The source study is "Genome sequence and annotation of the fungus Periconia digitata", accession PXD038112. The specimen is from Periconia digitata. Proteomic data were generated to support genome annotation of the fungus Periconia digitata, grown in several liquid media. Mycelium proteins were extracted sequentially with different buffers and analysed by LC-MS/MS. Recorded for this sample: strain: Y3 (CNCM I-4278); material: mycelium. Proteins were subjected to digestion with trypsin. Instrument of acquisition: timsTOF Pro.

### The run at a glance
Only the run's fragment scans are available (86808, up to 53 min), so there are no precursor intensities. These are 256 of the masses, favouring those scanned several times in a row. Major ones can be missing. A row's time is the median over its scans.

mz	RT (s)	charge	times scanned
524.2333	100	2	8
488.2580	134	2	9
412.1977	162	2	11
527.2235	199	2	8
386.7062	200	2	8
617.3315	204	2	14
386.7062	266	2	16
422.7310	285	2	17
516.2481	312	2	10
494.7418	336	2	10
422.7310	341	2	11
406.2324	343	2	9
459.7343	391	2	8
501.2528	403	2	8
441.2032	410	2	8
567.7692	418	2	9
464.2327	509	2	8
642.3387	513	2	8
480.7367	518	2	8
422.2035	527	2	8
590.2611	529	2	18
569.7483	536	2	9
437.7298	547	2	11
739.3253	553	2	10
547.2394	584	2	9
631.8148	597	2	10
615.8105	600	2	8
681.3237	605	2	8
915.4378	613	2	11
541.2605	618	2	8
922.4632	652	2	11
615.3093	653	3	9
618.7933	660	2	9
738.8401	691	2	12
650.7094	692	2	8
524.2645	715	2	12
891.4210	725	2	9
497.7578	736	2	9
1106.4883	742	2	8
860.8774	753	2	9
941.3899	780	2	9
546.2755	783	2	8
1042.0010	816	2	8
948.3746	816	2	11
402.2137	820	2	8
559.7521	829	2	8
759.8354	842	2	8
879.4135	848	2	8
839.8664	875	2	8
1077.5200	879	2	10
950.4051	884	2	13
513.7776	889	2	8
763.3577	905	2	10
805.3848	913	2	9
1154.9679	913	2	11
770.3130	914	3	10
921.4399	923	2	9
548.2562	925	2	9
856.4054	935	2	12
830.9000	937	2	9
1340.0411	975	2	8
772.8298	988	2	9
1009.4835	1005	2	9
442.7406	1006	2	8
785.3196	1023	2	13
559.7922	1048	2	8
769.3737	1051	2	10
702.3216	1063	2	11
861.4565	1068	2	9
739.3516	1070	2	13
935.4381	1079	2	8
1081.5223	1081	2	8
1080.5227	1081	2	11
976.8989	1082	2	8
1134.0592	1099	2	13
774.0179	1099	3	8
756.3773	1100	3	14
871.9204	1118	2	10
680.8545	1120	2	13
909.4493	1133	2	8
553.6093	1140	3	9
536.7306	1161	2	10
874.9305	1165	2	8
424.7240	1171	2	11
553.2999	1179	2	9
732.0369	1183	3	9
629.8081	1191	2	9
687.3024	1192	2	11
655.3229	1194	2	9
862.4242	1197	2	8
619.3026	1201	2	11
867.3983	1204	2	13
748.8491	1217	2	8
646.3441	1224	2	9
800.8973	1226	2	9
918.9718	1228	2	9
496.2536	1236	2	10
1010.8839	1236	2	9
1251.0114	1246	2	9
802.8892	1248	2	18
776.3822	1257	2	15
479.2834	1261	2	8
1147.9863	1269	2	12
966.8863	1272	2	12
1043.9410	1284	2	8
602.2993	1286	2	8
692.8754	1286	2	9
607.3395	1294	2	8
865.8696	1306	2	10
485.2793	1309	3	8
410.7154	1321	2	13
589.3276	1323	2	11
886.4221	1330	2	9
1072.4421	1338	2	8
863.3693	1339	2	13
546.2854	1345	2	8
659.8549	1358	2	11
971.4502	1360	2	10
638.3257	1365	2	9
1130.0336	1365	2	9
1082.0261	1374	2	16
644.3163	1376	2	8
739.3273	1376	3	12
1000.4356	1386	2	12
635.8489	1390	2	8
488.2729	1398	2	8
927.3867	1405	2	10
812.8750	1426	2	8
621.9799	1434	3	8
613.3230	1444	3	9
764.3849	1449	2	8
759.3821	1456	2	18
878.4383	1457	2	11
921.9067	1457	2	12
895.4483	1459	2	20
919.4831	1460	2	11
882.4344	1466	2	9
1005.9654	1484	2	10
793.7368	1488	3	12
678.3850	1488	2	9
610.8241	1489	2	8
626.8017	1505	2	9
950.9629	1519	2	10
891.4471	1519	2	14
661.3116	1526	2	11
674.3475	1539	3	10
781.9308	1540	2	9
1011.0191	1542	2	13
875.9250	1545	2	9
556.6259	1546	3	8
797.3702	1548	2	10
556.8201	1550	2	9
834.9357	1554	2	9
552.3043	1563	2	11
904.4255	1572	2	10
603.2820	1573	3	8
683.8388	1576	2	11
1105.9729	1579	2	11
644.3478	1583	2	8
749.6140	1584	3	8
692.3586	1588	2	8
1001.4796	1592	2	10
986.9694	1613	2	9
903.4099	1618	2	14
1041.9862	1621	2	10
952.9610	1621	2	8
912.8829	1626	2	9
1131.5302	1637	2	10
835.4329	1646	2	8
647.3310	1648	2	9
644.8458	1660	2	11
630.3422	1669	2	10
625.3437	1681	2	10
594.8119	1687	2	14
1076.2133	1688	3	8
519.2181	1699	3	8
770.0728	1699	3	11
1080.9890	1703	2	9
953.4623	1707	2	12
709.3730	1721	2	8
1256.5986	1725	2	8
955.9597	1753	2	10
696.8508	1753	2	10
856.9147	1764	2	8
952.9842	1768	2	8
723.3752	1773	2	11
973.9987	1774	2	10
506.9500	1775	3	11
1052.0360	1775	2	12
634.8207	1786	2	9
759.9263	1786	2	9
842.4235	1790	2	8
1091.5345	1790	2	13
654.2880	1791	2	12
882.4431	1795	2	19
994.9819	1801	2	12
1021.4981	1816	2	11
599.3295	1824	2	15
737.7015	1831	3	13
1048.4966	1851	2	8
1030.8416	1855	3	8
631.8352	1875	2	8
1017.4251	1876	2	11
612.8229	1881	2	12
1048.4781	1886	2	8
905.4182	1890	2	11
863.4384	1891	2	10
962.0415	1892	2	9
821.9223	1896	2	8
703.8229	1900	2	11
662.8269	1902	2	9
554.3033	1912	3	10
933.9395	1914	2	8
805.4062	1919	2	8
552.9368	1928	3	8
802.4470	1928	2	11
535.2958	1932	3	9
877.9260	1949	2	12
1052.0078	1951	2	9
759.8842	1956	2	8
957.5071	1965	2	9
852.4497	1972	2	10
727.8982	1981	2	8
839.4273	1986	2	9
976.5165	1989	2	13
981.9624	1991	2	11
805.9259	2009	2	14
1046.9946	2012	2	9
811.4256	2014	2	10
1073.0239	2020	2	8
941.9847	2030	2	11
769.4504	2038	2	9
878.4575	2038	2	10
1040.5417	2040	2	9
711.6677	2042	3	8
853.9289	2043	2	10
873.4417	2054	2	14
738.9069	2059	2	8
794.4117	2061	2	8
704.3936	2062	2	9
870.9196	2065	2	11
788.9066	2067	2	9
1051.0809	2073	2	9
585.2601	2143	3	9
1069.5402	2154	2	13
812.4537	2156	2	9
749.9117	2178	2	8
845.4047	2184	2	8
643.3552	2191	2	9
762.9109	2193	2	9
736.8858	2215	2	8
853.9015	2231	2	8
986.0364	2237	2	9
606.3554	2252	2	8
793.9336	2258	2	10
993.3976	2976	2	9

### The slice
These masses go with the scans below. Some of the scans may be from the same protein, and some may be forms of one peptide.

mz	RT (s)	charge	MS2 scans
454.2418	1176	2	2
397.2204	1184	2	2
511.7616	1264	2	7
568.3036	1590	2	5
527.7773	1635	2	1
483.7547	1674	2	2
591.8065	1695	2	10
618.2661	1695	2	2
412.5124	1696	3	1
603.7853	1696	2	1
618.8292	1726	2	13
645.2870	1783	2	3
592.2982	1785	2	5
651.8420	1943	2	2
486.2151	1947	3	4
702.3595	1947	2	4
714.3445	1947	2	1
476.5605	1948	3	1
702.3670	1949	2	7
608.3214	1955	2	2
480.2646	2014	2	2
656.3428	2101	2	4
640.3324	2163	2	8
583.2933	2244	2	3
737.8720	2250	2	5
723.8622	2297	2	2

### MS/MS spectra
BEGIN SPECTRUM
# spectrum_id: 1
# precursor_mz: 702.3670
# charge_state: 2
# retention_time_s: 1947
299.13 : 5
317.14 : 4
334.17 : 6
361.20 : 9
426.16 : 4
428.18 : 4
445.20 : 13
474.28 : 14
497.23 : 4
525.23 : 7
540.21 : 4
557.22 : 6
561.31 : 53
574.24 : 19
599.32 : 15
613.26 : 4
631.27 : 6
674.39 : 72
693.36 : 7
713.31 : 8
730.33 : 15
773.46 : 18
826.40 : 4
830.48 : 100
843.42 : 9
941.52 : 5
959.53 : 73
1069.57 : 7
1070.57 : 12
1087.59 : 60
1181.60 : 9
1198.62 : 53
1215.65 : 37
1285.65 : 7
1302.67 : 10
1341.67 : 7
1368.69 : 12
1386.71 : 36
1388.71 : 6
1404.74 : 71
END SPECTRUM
Peptide call: TSQQEGVLSLWR 99%
Protein: ADP/ATP translocase (PDIGIT_LOCUS3987, A0A9W4U8G7)
Marked peaks: 299.13 b3-18 | 317.14 b3 | 361.20 y2 | 428.18 b4-17 | 445.20 b4 | 474.28 y3 | 557.22 b5-17 | 561.31 y4 | 574.24 b5 | 599.32 y10-18(2+) | 613.26 b6-18 | 631.27 b6 | 674.39 y5 | 693.36 precursor-18(2+) | 713.31 b7-17 | 730.33 b7 | 773.46 y6 | 826.40 b8-17 | 830.48 y7 | 843.42 b8 | 941.52 y8-18 | 959.53 y8 | 1069.57 y9-18 | 1070.57 y9-17 | 1087.59 y9 | 1198.62 y10-17 | 1215.65 y10 | 1285.65 y11-17 | 1302.67 y11

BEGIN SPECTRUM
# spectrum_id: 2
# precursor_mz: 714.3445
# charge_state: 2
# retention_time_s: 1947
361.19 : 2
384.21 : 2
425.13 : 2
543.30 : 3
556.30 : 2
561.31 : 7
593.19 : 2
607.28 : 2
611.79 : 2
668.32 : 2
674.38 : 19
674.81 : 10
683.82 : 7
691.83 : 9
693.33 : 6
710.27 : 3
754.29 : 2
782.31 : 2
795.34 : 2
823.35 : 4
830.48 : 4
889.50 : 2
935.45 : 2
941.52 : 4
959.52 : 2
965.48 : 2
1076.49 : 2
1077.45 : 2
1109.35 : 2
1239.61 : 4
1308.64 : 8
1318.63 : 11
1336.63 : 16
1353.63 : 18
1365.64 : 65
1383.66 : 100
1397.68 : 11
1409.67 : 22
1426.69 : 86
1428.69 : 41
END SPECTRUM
Peptide call: TSQQEGVLSLWR with an aluminium ion in place of three protons (+23.958 Da) (unlocalised) 40% or anything else 60%
Protein: ADP/ATP translocase (PDIGIT_LOCUS3987, A0A9W4U8G7), if the peptide is right
Marked peaks: 361.19 y2 | 543.30 y4-18 | 561.31 y4 | 611.79 y10-17(2+) | 674.38 y5 | 754.29 b7 | 830.48 y7 | 965.48 y8-18 | 1239.61 y10

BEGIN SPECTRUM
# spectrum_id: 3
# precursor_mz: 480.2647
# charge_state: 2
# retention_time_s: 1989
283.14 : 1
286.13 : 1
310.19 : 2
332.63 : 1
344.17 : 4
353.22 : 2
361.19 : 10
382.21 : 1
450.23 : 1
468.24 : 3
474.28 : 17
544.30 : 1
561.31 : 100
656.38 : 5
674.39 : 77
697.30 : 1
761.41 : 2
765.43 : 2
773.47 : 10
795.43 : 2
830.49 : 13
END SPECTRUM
Relative to scan 1, this peptide measures about 444.20 Da lighter. Shared peaks include that scan's y2, y3, y4, y5, y6 and y7.
Peptide call: EGVLSLWR 99%
Protein: ADP/ATP translocase (PDIGIT_LOCUS3987, A0A9W4U8G7)
Marked peaks: 344.17 y2-17 | 361.19 y2 | 468.24 b5-18 | 474.28 y3 | 561.31 y4 | 656.38 y5-18 | 674.39 y5 | 773.47 y6 | 830.49 y7

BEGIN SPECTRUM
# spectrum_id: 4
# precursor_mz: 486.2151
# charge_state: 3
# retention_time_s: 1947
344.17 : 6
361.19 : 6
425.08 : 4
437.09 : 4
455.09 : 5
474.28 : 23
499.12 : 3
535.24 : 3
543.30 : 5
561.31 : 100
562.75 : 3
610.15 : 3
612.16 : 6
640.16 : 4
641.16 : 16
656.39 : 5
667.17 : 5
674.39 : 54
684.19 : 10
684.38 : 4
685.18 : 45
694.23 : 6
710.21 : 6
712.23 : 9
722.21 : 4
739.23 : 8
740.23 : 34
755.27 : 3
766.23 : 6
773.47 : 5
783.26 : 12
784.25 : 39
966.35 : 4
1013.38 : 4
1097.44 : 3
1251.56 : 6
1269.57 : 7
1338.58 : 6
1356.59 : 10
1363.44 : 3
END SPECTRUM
Peptide call: TSQQEGVLSLWR and an iron(III) ion in place of three protons (+52.911 Da), position not fixed by the fragments 40% or anything else 60%
Protein: ADP/ATP translocase (PDIGIT_LOCUS3987, A0A9W4U8G7), if the peptide is right
Marked peaks: 344.17 y2-17 | 361.19 y2 | 474.28 y3 | 543.30 y4-18 | 561.31 y4 | 656.39 y5-18 | 674.39 y5 | 684.19 b6 | 766.23 b7-17 | 773.47 y6 | 783.26 b7 | 966.35 b9-17 | 1251.56 y10-17 | 1338.58 y11-17

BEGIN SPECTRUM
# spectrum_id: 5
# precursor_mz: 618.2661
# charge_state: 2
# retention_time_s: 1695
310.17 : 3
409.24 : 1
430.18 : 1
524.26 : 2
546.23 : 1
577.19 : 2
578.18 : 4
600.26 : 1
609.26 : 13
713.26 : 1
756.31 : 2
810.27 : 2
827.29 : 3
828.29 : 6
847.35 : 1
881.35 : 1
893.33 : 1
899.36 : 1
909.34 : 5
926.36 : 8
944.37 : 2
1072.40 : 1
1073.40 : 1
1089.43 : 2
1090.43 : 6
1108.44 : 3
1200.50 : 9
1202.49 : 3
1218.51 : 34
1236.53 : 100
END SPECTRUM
Peptide call: QFNGLVDVYK with an iron(III) ion in place of three protons (+52.911 Da); the site is not settled 40% or anything else 60%
Protein: ADP/ATP translocase (PDIGIT_LOCUS3987, A0A9W4U8G7), if the peptide is right
Marked peaks: 310.17 y2 | 409.24 y3 | 430.18 b4-17 | 577.19 y4 | 609.26 precursor-18(2+) | 810.27 b7-17 | 827.29 b7 | 909.34 b8-17 | 926.36 b8 | 1072.40 b9-17 | 1073.40 b9-17 iso1 | 1089.43 b9 | 1090.43 y9-17

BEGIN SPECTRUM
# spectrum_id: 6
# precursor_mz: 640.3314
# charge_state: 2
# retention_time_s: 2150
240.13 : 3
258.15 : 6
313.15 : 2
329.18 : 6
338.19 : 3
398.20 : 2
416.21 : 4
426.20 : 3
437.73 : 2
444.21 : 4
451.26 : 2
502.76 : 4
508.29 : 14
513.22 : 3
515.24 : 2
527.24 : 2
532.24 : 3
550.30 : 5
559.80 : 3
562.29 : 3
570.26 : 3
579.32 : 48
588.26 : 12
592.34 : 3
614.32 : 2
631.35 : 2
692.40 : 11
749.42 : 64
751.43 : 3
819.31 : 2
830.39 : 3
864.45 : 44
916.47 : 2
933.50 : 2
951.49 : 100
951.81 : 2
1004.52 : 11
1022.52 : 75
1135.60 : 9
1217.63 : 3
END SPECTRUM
Peptide call: (carb)-TLASDGIAGLYR 85% or anything else 15%
Protein: ADP/ATP translocase (PDIGIT_LOCUS3987, A0A9W4U8G7)
Marked peaks: 258.15 b2 | 329.18 b3 | 398.20 b4-18 | 416.21 b4 | 502.76 y10-18(2+) | 508.29 y4 | 513.22 b5-18 | 559.80 y11-17(2+) | 562.29 y5-17 | 570.26 b6-18 | 579.32 y5 | 588.26 b6 | 692.40 y6 | 749.42 y7 | 864.45 y8 | 951.49 y9 | 1004.52 y10-18 | 1022.52 y10 | 1135.60 y11

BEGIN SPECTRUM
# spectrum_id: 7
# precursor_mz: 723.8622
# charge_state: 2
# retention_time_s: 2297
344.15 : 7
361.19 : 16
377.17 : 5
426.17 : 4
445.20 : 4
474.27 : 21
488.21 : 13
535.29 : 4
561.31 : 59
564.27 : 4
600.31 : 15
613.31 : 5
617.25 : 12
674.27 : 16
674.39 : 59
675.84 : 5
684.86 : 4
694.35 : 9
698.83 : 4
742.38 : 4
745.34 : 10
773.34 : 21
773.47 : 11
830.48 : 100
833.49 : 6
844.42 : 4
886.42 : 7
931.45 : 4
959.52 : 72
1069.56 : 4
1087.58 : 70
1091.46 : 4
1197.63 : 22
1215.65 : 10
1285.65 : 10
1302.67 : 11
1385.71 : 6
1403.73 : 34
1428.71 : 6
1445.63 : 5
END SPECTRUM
Against scan 1, the neutral mass is about 42.99 Da heavier. Shared peaks include scan 1's y4, y5, y6, y7, y8, y9, y10 and y11. Moved by the same mass: scan 1's b6 to 674.27, b7 to 773.34, b8 to 886.42.
Peptide call: (carb)-TSQQEGVLSLWR 90%
Protein: ADP/ATP translocase (PDIGIT_LOCUS3987, A0A9W4U8G7)
Marked peaks: 344.15 SQQ internal | 361.19 y2 | 474.27 y3 | 488.21 b4 | 535.29 y9-18(2+) | 561.31 y4 | 617.25 b5 | 674.27 b6 | 674.39 y5 | 745.34 a7 | 773.34 b7 | 773.47 y6 | 830.48 y7 | 886.42 b8 | 959.52 y8 | 1069.56 y9-18 | 1087.58 y9 | 1197.63 y10-18 | 1215.65 y10 | 1285.65 y11-17 | 1302.67 y11

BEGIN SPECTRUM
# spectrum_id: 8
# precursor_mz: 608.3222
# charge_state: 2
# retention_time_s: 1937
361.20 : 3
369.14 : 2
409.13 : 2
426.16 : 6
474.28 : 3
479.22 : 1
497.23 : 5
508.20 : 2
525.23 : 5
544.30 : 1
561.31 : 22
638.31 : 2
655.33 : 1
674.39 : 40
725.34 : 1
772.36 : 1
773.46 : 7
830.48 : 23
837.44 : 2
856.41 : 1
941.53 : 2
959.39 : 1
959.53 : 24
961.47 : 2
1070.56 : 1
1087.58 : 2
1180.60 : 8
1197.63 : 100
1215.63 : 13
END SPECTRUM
Compared with scan 1, the neutral mass is about 188.09 Da lighter. Shared peaks include that scan's y2, y3, y4, y5, y6, y7, y8 and y9. Shifted by that mass: that scan's b8 to 655.33 (b6 here).
Peptide call: QQEGVLSLWR 99%
Protein: ADP/ATP translocase (PDIGIT_LOCUS3987, A0A9W4U8G7)
Marked peaks: 361.20 y2 | 369.14 b3-17 | 426.16 b4-17 | 474.28 y3 | 525.23 b5-17 | 544.30 y9(2+) | 561.31 y4 | 638.31 b6-17 | 655.33 b6 | 674.39 y5 | 725.34 b7-17 | 773.46 y6 | 830.48 y7 | 837.44 b8-18 | 941.53 y8-18 | 959.53 y8 | 1070.56 y9-17 | 1087.58 y9 | 1215.63 precursor

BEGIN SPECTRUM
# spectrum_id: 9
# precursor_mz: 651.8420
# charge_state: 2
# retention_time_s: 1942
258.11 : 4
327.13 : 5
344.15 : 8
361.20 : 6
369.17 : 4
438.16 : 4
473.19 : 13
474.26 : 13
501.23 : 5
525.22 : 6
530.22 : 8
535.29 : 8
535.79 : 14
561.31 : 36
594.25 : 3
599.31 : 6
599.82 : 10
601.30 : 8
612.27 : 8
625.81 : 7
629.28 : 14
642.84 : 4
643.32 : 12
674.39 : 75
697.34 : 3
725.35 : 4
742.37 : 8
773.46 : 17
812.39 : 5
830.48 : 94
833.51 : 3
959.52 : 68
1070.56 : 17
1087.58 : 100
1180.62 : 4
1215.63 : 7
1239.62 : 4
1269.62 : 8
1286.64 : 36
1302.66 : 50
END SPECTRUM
Compared with scan 8, this peptide measures about 87.04 Da heavier. Shared peaks include scan 8's y2, y4, y5, y6, y7, y8 and y9. Shifted by that mass: that scan's b6 to 742.37 (b7 here).
Peptide call: SQQEGVLSLWR 99%
Protein: ADP/ATP translocase (PDIGIT_LOCUS3987, A0A9W4U8G7)
Marked peaks: 327.13 b3-17 | 361.20 y2 | 473.19 b4 | 530.22 b5 | 535.29 y9-18(2+) | 561.31 y4 | 599.31 y10-18(2+) | 599.82 y10-17(2+) | 629.28 b6 | 642.84 precursor-18(2+) | 643.32 precursor-17(2+) | 674.39 y5 | 742.37 b7 | 773.46 y6 | 830.48 y7 | 959.52 y8 | 1087.58 y9 | 1215.63 y10 | 1302.66 precursor

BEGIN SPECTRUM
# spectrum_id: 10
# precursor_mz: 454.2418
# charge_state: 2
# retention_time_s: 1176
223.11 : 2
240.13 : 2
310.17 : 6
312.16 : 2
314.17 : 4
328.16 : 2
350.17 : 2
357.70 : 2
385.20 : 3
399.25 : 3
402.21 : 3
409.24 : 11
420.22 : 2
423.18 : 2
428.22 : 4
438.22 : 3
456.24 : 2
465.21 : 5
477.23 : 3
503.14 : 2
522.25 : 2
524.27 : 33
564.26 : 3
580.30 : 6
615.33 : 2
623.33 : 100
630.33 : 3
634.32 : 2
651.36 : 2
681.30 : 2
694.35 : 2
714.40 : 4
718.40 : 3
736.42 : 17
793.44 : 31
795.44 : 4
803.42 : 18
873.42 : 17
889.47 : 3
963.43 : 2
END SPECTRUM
Peptide call: NGLVDVYK 99%
Protein: ADP/ATP translocase (PDIGIT_LOCUS3987, A0A9W4U8G7)
Marked peaks: 310.17 y2 | 314.17 VDV internal | 385.20 GLVD internal | 409.24 y3 | 477.23 VDVY internal | 524.27 y4 | 580.30 b6-18 | 623.33 y5 | 718.40 y6-18 | 736.42 y6 | 793.44 y7

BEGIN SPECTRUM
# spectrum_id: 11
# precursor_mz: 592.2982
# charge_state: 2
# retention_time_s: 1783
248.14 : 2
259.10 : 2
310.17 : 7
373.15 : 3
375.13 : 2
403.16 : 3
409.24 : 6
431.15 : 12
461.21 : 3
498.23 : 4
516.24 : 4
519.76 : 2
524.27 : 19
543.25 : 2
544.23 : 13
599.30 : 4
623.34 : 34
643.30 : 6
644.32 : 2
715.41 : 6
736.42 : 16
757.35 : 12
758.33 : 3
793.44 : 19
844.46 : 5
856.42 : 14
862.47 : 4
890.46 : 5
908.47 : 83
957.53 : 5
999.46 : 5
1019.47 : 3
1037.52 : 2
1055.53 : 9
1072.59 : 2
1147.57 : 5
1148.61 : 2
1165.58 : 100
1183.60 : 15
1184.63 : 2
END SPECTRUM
Compared with scan 10, the neutral mass is about 276.11 Da heavier. The peaks in common include that scan's y2, y3, y4, y5, y6 and y7.
Peptide call: QFN(deam)GLVDVYK 99%
Protein: ADP/ATP translocase (PDIGIT_LOCUS3987, A0A9W4U8G7)
Marked peaks: 259.10 b2-17 | 310.17 y2 | 373.15 b3-18 | 409.24 y3 | 431.15 b4-17 | 519.76 y9-17(2+) | 524.27 y4 | 543.25 b5-18 | 544.23 b5-17 | 623.34 y5 | 643.30 b6-17 | 736.42 y6 | 757.35 b7-18 | 758.33 b7-17 | 793.44 y7 | 856.42 b8-18 | 890.46 y8-18 | 908.47 y8 | 1019.47 b9-18 | 1037.52 y9-18 | 1055.53 y9

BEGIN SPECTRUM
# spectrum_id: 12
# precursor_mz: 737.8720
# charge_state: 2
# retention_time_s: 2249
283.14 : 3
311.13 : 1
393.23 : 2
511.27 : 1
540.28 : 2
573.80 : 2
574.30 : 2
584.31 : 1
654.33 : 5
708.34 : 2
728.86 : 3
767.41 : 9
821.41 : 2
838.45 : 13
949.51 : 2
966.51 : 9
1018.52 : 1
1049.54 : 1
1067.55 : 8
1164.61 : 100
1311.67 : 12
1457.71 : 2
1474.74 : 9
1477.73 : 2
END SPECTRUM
Peptide call: YFPTQALNFAFR 99%
Protein: ADP/ATP translocase (PDIGIT_LOCUS3987, A0A9W4U8G7)
Marked peaks: 283.14 a2 | 311.13 b2 | 540.28 y4 | 573.80 y10-18(2+) | 574.30 y10-17(2+) | 654.33 y5 | 708.34 b6 | 728.86 precursor-18(2+) | 767.41 y6 | 821.41 b7 | 838.45 y7 | 966.51 y8 | 1049.54 y9-18 | 1067.55 y9 | 1164.61 y10 | 1311.67 y11 | 1474.74 precursor

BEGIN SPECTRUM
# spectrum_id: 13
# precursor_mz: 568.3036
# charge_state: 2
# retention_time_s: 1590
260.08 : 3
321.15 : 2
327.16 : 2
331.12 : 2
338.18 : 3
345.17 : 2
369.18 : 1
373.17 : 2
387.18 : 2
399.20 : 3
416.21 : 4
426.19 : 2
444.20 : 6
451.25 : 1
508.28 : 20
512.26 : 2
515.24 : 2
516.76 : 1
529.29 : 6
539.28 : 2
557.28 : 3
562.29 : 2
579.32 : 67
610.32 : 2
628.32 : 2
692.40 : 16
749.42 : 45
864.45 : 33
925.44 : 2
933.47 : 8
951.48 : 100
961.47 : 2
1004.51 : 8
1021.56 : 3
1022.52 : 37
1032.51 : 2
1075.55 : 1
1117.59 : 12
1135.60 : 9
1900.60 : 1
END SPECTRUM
Against scan 6, the neutral mass is about 144.06 Da lighter. The peaks in common include that scan's y4, y5, y6, y7, y8, y9 and y10. Moved by the same mass: that scan's b6 to 444.20 (b5 here).
Peptide call: LASDGIAGLYR 99%
Protein: ADP/ATP translocase (PDIGIT_LOCUS3987, A0A9W4U8G7)
Marked peaks: 260.08 SDG internal | 321.15 y2-17 | 331.12 ASDG internal | 338.18 y2 | 369.18 b4-18 | 373.17 SDGI internal | 387.18 b4 | 416.21 a5 | 426.19 b5-18 | 444.20 b5 | 508.28 y4 | 529.29 a6 | 539.28 b6-18 | 557.28 b6 | 562.29 y5-17 | 579.32 y5 | 610.32 b7-18 | 628.32 b7 | 692.40 y6 | 749.42 y7 | 864.45 y8 | 933.47 y9-18 | 951.48 y9 | 1004.51 y10-18 | 1022.52 y10 | 1135.60 precursor

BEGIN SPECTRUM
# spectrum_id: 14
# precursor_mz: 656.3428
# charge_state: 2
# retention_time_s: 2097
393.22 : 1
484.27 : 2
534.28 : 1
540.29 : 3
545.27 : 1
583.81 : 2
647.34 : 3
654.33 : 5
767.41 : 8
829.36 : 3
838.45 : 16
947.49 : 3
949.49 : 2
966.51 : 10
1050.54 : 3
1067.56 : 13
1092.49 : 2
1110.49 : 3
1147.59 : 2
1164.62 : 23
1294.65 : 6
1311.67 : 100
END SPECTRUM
Relative to scan 12, this peptide measures about 163.06 Da lighter. Recurring here: that scan's y4, y5, y6, y7, y8, y9 and y10. Moved by the same mass: that scan's b6 to 545.27 (b5 here).
Peptide call: FPTQALNFAFR 99%
Protein: ADP/ATP translocase (PDIGIT_LOCUS3987, A0A9W4U8G7)
Marked peaks: 393.22 y3 | 534.28 y9(2+) | 540.29 y4 | 545.27 b5 | 647.34 precursor-18(2+) | 654.33 y5 | 767.41 y6 | 838.45 y7 | 949.49 y8-17 | 966.51 y8 | 1050.54 y9-17 | 1067.56 y9 | 1147.59 y10-17 | 1164.62 y10 | 1311.67 precursor

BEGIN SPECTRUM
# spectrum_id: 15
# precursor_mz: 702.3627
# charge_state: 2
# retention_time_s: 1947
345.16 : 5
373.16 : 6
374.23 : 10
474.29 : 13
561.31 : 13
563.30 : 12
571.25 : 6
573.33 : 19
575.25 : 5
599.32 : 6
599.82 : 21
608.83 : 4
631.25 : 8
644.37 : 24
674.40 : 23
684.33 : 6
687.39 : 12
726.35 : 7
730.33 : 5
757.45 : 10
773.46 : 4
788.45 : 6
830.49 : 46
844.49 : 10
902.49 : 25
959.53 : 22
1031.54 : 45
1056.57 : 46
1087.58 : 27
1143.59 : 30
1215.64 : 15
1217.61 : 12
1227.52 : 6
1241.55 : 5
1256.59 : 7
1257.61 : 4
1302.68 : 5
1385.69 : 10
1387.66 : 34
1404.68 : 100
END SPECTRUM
Same precursor as scan 1 and at about the same time. The peaks in common include that scan's y4, y5, y6, y7, y8, y9, y10 and y11.
Peptide call: TSQQEGVLSLWR 99%
Protein: ADP/ATP translocase (PDIGIT_LOCUS3987, A0A9W4U8G7)
Marked peaks: 561.31 y4 | 599.32 y10-18(2+) | 674.40 y5 | 730.33 b7 | 773.46 y6 | 830.49 y7 | 959.53 y8 | 1087.58 y9 | 1215.64 y10 | 1302.68 y11
Probable co-eluting peptide: FDSPDSIAGLVER (2+, m/z 703.35): 573.33 y5 | 644.37 y6 | 757.45 y7 | 844.49 y8 | 1056.57 y10 | 1143.59 y11

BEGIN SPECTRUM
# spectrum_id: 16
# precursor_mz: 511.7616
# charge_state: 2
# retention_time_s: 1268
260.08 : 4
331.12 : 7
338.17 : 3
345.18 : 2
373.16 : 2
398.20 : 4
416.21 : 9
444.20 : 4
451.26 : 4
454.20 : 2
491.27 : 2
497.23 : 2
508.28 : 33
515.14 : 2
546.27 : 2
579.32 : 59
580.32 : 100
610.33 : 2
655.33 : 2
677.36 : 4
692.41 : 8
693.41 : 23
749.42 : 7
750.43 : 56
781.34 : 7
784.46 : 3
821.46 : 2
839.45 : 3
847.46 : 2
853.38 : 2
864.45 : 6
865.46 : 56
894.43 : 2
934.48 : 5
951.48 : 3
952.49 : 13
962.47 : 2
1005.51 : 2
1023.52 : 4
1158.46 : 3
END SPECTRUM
Compared with scan 13, the neutral mass is about 113.08 Da lighter. Shared peaks include scan 13's y2, y4, y5, y6, y7, y8 and y9. Shifted by that mass: scan 13's b5 to 331.12 (b4 here), b6 to 444.20 (b5 here).
Peptide call: ASDGIAGLYR 99%
Protein: ADP/ATP translocase (PDIGIT_LOCUS3987, A0A9W4U8G7)
Marked peaks: 331.12 b4 | 338.17 y2 | 416.21 a5 | 444.20 b5 | 451.26 y3 | 491.27 y4-17 | 497.23 b6-18 | 508.28 y4 | 579.32 y5 | 692.41 y6 | 749.42 y7 | 864.45 y8 | 951.48 y9

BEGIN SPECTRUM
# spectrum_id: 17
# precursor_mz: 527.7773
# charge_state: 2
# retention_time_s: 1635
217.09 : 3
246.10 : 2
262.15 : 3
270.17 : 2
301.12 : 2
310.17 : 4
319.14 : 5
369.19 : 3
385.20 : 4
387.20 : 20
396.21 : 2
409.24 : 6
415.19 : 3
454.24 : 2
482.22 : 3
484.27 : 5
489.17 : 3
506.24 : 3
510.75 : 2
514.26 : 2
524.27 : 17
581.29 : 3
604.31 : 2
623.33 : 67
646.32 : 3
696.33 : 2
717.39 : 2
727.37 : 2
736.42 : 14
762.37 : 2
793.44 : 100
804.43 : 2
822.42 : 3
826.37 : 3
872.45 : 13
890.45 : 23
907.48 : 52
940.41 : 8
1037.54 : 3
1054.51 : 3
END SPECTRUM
Against scan 10, the neutral mass is about 147.07 Da heavier. Recurring here: that scan's y2, y3, y4, y5, y6 and y7.
Peptide call: FNGLVDVYK 99%
Protein: ADP/ATP translocase (PDIGIT_LOCUS3987, A0A9W4U8G7)
Marked peaks: 310.17 y2 | 385.20 GLVD internal | 409.24 y3 | 415.19 b4-17 | 454.24 y8(2+) | 514.26 b5-17 | 524.27 y4 | 623.33 y5 | 727.37 b7-18 | 736.42 y6 | 793.44 y7 | 890.45 y8-17 | 907.48 y8

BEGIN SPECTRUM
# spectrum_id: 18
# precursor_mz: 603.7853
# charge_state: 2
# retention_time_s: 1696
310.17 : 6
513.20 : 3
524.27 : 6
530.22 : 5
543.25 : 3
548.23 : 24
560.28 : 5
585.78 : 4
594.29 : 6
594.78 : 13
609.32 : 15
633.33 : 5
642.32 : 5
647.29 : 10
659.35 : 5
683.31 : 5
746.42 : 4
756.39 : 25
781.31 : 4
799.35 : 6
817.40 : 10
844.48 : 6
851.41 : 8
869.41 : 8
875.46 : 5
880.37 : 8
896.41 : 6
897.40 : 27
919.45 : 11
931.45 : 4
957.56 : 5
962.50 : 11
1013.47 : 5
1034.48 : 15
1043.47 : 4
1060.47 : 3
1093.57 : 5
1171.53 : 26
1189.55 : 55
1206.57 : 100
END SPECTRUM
Peptide call: QFNGLVDVYK with an aluminium ion in place of three protons (+23.958 Da) (unlocalised) 90%
Protein: ADP/ATP translocase (PDIGIT_LOCUS3987, A0A9W4U8G7)
Marked peaks: 310.17 y2 | 530.22 y4-18 | 543.25 b5-17 | 548.23 y4 | 560.28 b5 | 594.78 precursor-18(2+) | 642.32 b6-17 | 647.29 y5 | 659.35 b6 | 781.31 b7-17 | 817.40 y7 | 869.41 a8 | 880.37 b8-17 | 897.40 b8 | 931.45 y8 | 1060.47 b9 | 1206.57 precursor

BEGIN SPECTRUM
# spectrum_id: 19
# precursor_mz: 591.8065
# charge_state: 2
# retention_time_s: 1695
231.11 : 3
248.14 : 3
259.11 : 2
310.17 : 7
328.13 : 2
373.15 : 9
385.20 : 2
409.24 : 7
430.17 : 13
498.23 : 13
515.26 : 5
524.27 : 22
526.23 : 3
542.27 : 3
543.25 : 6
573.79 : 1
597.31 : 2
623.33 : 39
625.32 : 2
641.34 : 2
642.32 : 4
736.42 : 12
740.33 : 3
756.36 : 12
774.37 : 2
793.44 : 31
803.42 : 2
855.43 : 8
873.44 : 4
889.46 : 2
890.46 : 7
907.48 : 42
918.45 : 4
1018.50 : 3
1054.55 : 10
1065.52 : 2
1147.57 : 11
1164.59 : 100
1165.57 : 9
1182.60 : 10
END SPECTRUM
Against scan 11, this peptide measures about 0.98 Da lighter. Shared peaks include that scan's y2, y3, y4, y5, y6 and y7. Shifted by that mass: that scan's y8 to 907.48, y9 to 1054.55.
Peptide call: QFNGLVDVYK 99%
Protein: ADP/ATP translocase (PDIGIT_LOCUS3987, A0A9W4U8G7)
Marked peaks: 248.14 a2 | 259.11 b2-17 | 310.17 y2 | 373.15 b3-17 | 409.24 y3 | 430.17 b4-17 | 524.27 y4 | 542.27 b5-18 | 543.25 b5-17 | 623.33 y5 | 641.34 b6-18 | 642.32 b6-17 | 736.42 y6 | 756.36 b7-18 | 774.37 b7 | 793.44 y7 | 855.43 b8-18 | 873.44 b8 | 890.46 y8-17 | 907.48 y8 | 1018.50 b9-18 | 1054.55 y9 | 1182.60 precursor

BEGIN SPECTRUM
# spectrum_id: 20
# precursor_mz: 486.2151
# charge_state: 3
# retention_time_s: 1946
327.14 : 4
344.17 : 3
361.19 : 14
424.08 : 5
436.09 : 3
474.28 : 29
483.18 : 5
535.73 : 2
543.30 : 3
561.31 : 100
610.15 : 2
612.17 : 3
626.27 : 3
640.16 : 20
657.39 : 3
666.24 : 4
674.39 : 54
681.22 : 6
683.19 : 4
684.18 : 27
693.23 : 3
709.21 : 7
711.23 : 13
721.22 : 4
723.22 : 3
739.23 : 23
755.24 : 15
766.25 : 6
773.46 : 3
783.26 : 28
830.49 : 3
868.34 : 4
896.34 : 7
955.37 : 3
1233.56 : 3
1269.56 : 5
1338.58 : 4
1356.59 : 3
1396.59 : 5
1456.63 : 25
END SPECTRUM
Relative to scan 1, the neutral mass is about 52.90 Da heavier. Recurring here: scan 1's y2, y3, y4, y5, y6 and y7. Shifted by that mass: scan 1's b6 to 684.18, b8 to 896.34.
Peptide call: TSQQEGVLSLWR with an iron(III) ion in place of three protons (+52.911 Da) (unlocalised) 90%
Protein: ADP/ATP translocase (PDIGIT_LOCUS3987, A0A9W4U8G7)
Marked peaks: 344.17 y2-17 | 361.19 y2 | 474.28 y3 | 543.30 y4-18 | 561.31 y4 | 626.27 y10-17(2+) | 674.39 y5 | 684.18 b6 | 755.24 a7 | 773.46 y6 | 783.26 b7 | 830.49 y7 | 868.34 a8 | 896.34 b8 | 1338.58 y11-17 | 1456.63 precursor

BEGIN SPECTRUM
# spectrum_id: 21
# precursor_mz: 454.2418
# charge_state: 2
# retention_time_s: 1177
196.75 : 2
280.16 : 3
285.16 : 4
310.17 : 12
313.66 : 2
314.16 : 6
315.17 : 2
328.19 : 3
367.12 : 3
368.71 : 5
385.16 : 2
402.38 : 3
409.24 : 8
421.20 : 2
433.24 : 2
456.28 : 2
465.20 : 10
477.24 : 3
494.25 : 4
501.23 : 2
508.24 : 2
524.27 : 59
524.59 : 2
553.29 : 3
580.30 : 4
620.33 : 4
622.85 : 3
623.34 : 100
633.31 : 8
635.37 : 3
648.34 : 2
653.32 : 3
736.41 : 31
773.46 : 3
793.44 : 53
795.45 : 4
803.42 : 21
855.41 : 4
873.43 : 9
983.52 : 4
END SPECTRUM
The same precursor as scan 10 and at about the same time. Shared peaks include scan 10's y2, y3, y4, y5, y6 and y7.
Peptide call: NGLVDVYK 99%
Protein: ADP/ATP translocase (PDIGIT_LOCUS3987, A0A9W4U8G7)
Marked peaks: 285.16 b3 | 310.17 y2 | 328.19 LVD internal | 368.71 y6(2+) | 409.24 y3 | 524.27 y4 | 580.30 b6-18 | 623.34 y5 | 736.41 y6 | 793.44 y7

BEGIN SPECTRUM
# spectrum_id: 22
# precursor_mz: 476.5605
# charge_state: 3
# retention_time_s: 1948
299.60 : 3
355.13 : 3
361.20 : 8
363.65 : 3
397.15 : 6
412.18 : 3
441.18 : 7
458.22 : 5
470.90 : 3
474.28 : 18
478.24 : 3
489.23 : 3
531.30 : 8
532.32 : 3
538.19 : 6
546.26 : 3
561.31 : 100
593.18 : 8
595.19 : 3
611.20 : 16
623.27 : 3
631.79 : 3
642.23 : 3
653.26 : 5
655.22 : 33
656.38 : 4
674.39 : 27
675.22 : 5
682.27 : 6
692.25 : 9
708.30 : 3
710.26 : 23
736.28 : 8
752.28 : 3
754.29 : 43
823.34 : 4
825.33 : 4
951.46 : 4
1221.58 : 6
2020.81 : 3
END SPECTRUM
Peptide call: TSQQEGVLSLWR + an aluminium ion in place of three protons (+23.958 Da) (site open) 40% or anything else 60%
Protein: ADP/ATP translocase (PDIGIT_LOCUS3987, A0A9W4U8G7), if the peptide is right
Marked peaks: 361.20 y2 | 474.28 y3 | 561.31 y4 | 655.22 b6 | 656.38 y5-18 | 674.39 y5 | 754.29 b7 | 1221.58 y10-18

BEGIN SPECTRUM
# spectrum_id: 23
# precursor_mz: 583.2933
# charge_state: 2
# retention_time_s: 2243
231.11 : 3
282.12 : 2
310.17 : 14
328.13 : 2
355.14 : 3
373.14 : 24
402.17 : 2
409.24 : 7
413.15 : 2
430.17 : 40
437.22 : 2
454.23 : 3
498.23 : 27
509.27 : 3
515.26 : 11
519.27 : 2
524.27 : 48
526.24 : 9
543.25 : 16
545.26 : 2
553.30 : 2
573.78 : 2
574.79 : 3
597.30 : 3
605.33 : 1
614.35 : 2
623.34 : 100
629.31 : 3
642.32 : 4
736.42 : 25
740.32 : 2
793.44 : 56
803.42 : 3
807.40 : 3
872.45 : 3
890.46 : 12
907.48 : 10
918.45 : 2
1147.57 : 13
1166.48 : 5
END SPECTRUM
Compared with scan 19, the neutral mass is about 17.03 Da lighter. The peaks in common include that scan's y2, y3, y4, y5, y6, y7 and y8.
Peptide call: (pyro)-QFNGLVDVYK 99%
Protein: ADP/ATP translocase (PDIGIT_LOCUS3987, A0A9W4U8G7)
Marked peaks: 231.11 a2 | 310.17 y2 | 355.14 b3-18 | 373.14 b3 | 402.17 a4 | 409.24 y3 | 413.15 b4-17 | 430.17 b4 | 515.26 a5 | 519.27 y9-17(2+) | 524.27 y4 | 526.24 b5-17 | 543.25 b5 | 574.79 precursor-17(2+) | 605.33 y5-18 | 623.34 y5 | 642.32 b6 | 736.42 y6 | 740.32 b7-17 | 793.44 y7 | 890.46 y8-17 | 907.48 y8

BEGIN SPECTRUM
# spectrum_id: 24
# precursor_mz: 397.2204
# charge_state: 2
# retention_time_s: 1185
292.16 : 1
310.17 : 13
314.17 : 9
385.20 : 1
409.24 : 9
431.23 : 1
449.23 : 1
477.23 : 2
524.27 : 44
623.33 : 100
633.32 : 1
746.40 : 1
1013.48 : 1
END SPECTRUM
Relative to scan 10, this peptide measures about 114.04 Da lighter. Recurring here: that scan's y2, y3, y4 and y5.
Peptide call: GLVDVYK 99%
Protein: ADP/ATP translocase (PDIGIT_LOCUS3987, A0A9W4U8G7)
Marked peaks: 292.16 y2-18 | 310.17 y2 | 314.17 VDV internal | 385.20 b4 | 409.24 y3 | 477.23 VDVY internal | 524.27 y4 | 623.33 y5

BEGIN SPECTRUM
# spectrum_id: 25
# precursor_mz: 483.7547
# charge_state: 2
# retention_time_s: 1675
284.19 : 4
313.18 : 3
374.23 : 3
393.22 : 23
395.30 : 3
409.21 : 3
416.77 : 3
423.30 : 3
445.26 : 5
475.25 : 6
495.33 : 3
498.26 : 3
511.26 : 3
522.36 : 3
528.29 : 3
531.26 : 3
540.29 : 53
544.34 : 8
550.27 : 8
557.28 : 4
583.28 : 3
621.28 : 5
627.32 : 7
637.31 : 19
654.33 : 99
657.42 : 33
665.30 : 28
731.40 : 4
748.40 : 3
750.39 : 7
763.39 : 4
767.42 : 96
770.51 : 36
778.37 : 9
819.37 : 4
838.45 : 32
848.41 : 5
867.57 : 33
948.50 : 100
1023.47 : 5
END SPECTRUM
Against scan 14, this peptide measures about 345.18 Da lighter. The peaks in common include that scan's y3, y4, y5, y6 and y7.
Peptide call: QALNFAFR 99%
Protein: ADP/ATP translocase (PDIGIT_LOCUS3987, A0A9W4U8G7)
Marked peaks: 313.18 b3 | 393.22 y3 | 409.21 b4-18 | 475.25 precursor-17(2+) | 540.29 y4 | 627.32 b6-18 | 637.31 y5-17 | 654.33 y5 | 750.39 y6-17 | 767.42 y6 | 838.45 y7

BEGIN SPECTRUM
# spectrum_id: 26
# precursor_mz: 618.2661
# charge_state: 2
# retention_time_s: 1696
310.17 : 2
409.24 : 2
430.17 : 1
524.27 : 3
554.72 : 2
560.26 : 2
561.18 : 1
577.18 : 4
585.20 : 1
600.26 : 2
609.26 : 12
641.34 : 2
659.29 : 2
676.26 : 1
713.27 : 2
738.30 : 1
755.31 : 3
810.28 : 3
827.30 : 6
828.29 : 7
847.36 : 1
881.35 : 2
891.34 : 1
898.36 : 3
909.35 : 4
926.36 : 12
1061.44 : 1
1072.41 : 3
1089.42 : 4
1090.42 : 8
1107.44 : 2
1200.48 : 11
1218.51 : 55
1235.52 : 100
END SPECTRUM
Against scan 19, this peptide measures about 52.92 Da heavier. Shared peaks include that scan's y2 and y3. Moved by the same mass: that scan's b7 to 827.30, b8 to 926.36, y4 to 577.18, y5 to 676.26.
Peptide call: QFNGLVDVYK + an iron(III) ion in place of three protons (+52.911 Da) (site open) 90%
Protein: ADP/ATP translocase (PDIGIT_LOCUS3987, A0A9W4U8G7)
Marked peaks: 310.17 y2 | 409.24 y3 | 430.17 b4-17 | 577.18 y4 | 609.26 precursor-18(2+) | 641.34 b6-18 | 676.26 y5 | 810.28 b7-17 | 827.30 b7 | 926.36 b8 | 1072.41 b9-17 | 1089.42 b9 | 1235.52 precursor

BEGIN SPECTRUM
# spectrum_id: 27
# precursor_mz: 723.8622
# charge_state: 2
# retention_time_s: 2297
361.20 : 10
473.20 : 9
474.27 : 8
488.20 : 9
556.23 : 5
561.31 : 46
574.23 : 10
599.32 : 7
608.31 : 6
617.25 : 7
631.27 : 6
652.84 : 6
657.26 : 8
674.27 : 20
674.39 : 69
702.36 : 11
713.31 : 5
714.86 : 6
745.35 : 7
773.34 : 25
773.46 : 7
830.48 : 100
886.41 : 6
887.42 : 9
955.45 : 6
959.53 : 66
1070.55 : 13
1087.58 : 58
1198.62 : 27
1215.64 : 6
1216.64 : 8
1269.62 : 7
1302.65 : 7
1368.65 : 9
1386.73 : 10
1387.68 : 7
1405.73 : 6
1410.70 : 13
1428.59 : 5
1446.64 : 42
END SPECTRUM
The same precursor as scan 7 and at about the same time. Shared peaks include scan 7's y3, y4, y5, y6, y7, y8, y9 and y10.
Peptide call: (carb)-TSQQEGVLSLWR 85% or anything else 15%
Protein: ADP/ATP translocase (PDIGIT_LOCUS3987, A0A9W4U8G7)
Marked peaks: 361.20 y2 | 473.20 SQQE internal | 474.27 y3 | 488.20 b4 | 561.31 y4 | 599.32 y10-18(2+) | 617.25 b5 | 674.27 b6 | 674.39 y5 | 714.86 precursor-18(2+) | 773.34 b7 | 773.46 y6 | 830.48 y7 | 886.41 b8 | 955.45 b9-18 | 959.53 y8 | 1070.55 y9-17 | 1087.58 y9 | 1198.62 y10-17 | 1215.64 y10 | 1216.64 y10 iso1

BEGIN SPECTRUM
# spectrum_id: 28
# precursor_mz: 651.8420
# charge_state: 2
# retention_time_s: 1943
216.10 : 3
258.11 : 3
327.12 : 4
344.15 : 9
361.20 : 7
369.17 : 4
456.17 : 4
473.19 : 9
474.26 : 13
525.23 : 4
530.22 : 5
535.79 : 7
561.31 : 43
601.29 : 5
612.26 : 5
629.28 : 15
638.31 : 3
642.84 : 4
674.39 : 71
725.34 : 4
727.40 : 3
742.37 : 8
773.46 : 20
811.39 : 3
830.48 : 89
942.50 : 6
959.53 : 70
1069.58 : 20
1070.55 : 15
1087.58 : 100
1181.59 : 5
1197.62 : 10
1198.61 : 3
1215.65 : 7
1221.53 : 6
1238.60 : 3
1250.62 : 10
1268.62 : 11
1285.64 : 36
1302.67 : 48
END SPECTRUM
Same precursor as scan 9 and at about the same time. Recurring here: scan 9's y2, y4, y5, y6, y7, y8, y9 and y10.
Peptide call: SQQEGVLSLWR 99%
Protein: ADP/ATP translocase (PDIGIT_LOCUS3987, A0A9W4U8G7)
Marked peaks: 216.10 b2 | 258.11 QE internal | 327.12 b3-17 | 344.15 b3 | 361.20 y2 | 456.17 b4-17 | 473.19 b4 | 530.22 b5 | 535.79 y9-17(2+) | 561.31 y4 | 601.29 a6 | 612.26 b6-17 | 629.28 b6 | 642.84 precursor-18(2+) | 674.39 y5 | 725.34 b7-17 | 742.37 b7 | 773.46 y6 | 811.39 b8-18 | 830.48 y7 | 942.50 y8-17 | 959.53 y8 | 1069.58 y9-18 | 1070.55 y9-17 | 1087.58 y9 | 1197.62 y10-18 | 1198.61 y10-17 | 1215.65 y10 | 1302.67 precursor

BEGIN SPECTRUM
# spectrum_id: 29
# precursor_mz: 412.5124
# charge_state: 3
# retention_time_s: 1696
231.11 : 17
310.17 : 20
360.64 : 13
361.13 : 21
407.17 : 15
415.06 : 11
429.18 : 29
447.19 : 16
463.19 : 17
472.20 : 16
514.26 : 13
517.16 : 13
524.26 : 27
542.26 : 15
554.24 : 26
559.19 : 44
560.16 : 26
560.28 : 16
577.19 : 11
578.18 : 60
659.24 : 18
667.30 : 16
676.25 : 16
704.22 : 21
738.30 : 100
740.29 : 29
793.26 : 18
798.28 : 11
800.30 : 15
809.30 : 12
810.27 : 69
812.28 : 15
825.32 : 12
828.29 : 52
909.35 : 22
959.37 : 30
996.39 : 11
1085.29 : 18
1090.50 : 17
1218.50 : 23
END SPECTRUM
Peptide call: QFNGLVDVYK plus an iron(III) ion in place of three protons (+52.911 Da), site not determined 40% or anything else 60%
Protein: ADP/ATP translocase (PDIGIT_LOCUS3987, A0A9W4U8G7), if the peptide is right
Marked peaks: 310.17 y2 | 472.20 y8-17(2+) | 542.26 b5-18 | 554.24 y9(2+) | 560.16 y4-17 | 560.28 b5 | 577.19 y4 | 676.25 y5 | 810.27 b7-17 | 909.35 b8-17

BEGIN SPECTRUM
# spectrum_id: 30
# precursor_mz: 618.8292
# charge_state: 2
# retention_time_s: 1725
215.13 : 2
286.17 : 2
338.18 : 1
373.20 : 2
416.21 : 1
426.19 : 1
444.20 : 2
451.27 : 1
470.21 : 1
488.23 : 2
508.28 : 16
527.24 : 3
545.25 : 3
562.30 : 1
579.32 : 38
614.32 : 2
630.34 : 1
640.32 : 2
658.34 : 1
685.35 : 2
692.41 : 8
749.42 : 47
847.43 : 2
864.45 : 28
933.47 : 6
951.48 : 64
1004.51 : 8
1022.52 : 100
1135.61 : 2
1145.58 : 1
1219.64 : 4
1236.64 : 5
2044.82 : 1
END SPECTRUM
Relative to scan 6, the neutral mass is about 43.00 Da lighter. Shared peaks include scan 6's y4, y5, y6, y7, y8, y9, y10 and y11. Shifted by that mass: scan 6's b6 to 545.25.
Peptide call: TLASDGIAGLYR 99%
Protein: ADP/ATP translocase (PDIGIT_LOCUS3987, A0A9W4U8G7)
Marked peaks: 215.13 b2 | 338.18 y2 | 451.27 y3 | 488.23 b5 | 508.28 y4 | 527.24 b6-18 | 545.25 b6 | 562.30 y5-17 | 579.32 y5 | 630.34 a7 | 640.32 b7-18 | 658.34 b7 | 692.41 y6 | 749.42 y7 | 847.43 y8-17 | 864.45 y8 | 933.47 y9-18 | 951.48 y9 | 1004.51 y10-18 | 1022.52 y10 | 1135.61 y11 | 1236.64 precursor

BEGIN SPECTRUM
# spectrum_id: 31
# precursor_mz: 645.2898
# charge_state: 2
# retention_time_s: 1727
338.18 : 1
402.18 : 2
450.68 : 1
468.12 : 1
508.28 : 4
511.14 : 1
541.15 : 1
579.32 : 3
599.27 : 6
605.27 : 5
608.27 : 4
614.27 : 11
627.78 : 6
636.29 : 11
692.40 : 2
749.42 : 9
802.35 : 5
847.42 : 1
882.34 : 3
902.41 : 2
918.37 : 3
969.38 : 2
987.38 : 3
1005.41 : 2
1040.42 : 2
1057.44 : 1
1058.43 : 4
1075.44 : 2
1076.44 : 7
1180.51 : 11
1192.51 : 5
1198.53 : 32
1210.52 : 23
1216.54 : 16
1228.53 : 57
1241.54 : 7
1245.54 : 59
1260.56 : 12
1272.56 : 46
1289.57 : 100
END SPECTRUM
Peptide call: TLASDGIAGLYR and an iron(III) ion in place of three protons (+52.911 Da), position not fixed by the fragments 40% or anything else 60%
Protein: ADP/ATP translocase (PDIGIT_LOCUS3987, A0A9W4U8G7), if the peptide is right
Marked peaks: 338.18 y2 | 508.28 y4 | 541.15 b5 | 579.32 y5 | 692.40 y6 | 749.42 y7 | 1075.44 y10 | 1289.57 precursor

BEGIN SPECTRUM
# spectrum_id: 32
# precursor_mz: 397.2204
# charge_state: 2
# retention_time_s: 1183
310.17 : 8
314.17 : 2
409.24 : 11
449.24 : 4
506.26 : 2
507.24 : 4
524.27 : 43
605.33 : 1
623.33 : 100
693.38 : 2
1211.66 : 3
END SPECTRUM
The same precursor as scan 24 and at about the same time. The peaks in common include that scan's y2, y3, y4 and y5.
Peptide call: GLVDVYK 99%
Protein: ADP/ATP translocase (PDIGIT_LOCUS3987, A0A9W4U8G7)
Marked peaks: 310.17 y2 | 409.24 y3 | 506.26 y4-18 | 507.24 y4-17 | 524.27 y4 | 605.33 y5-18 | 623.33 y5

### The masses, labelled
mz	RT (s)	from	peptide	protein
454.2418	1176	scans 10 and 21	NGLVDVYK	ADP/ATP translocase (A0A9W4U8G7)
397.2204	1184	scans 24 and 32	GLVDVYK	ADP/ATP translocase (A0A9W4U8G7)
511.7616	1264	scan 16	ASDGIAGLYR	ADP/ATP translocase (A0A9W4U8G7)
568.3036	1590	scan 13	LASDGIAGLYR	ADP/ATP translocase (A0A9W4U8G7)
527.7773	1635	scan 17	FNGLVDVYK	ADP/ATP translocase (A0A9W4U8G7)
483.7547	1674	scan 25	QALNFAFR	ADP/ATP translocase (A0A9W4U8G7)
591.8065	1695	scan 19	QFNGLVDVYK	ADP/ATP translocase (A0A9W4U8G7)
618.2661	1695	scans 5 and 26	QFNGLVDVYK plus an iron(III) ion in place of three protons (+52.911 Da), site not determined	ADP/ATP translocase (A0A9W4U8G7)
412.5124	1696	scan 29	QFNGLVDVYK and an iron(III) ion in place of three protons (+52.911 Da), position not fixed by the fragments (only a guess)	ADP/ATP translocase (A0A9W4U8G7), if the peptide is right
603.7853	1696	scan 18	QFNGLVDVYK with an aluminium ion in place of three protons (+23.958 Da) (unlocalised)	ADP/ATP translocase (A0A9W4U8G7)
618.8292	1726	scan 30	TLASDGIAGLYR	ADP/ATP translocase (A0A9W4U8G7)
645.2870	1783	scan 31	TLASDGIAGLYR + an iron(III) ion in place of three protons (+52.911 Da) (site open) (only a guess)	ADP/ATP translocase (A0A9W4U8G7), if the peptide is right
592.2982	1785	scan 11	QFN(deam)GLVDVYK	ADP/ATP translocase (A0A9W4U8G7)
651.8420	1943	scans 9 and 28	SQQEGVLSLWR	ADP/ATP translocase (A0A9W4U8G7)
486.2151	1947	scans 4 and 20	TSQQEGVLSLWR, carrying an iron(III) ion in place of three protons (+52.911 Da) at an undetermined site	ADP/ATP translocase (A0A9W4U8G7)
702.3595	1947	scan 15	TSQQEGVLSLWR	ADP/ATP translocase (A0A9W4U8G7)
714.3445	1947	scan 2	TSQQEGVLSLWR + an aluminium ion in place of three protons (+23.958 Da) (site open) (only a guess)	ADP/ATP translocase (A0A9W4U8G7), if the peptide is right
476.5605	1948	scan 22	TSQQEGVLSLWR with an aluminium ion in place of three protons (+23.958 Da) (unlocalised) (only a guess)	ADP/ATP translocase (A0A9W4U8G7), if the peptide is right
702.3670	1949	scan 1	TSQQEGVLSLWR	ADP/ATP translocase (A0A9W4U8G7)
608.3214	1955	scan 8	QQEGVLSLWR	ADP/ATP translocase (A0A9W4U8G7)
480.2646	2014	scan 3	EGVLSLWR	ADP/ATP translocase (A0A9W4U8G7)
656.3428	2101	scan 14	FPTQALNFAFR	ADP/ATP translocase (A0A9W4U8G7)
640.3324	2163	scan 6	(carb)-TLASDGIAGLYR	ADP/ATP translocase (A0A9W4U8G7)
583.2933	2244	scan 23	(pyro)-QFNGLVDVYK	ADP/ATP translocase (A0A9W4U8G7)
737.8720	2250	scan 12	YFPTQALNFAFR	ADP/ATP translocase (A0A9W4U8G7)
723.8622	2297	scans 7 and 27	(carb)-TSQQEGVLSLWR	ADP/ATP translocase (A0A9W4U8G7)

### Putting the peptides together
- Scans 1, 3, 6, 7, 8, 9, 10, 11, 12, 13, 14, 15, 16, 17, 18, 19, 20, 21, 23, 24, 25, 26, 27, 28, 30 and 32: 14 peptides of ADP/ATP translocase (PDIGIT_LOCUS3987, A0A9W4U8G7). These scans cover residues 68-79, 88-99, 161-170 and 172-183 of its 310 residues. Scans 2, 4, 5, 22, 29 and 31 may belong here too.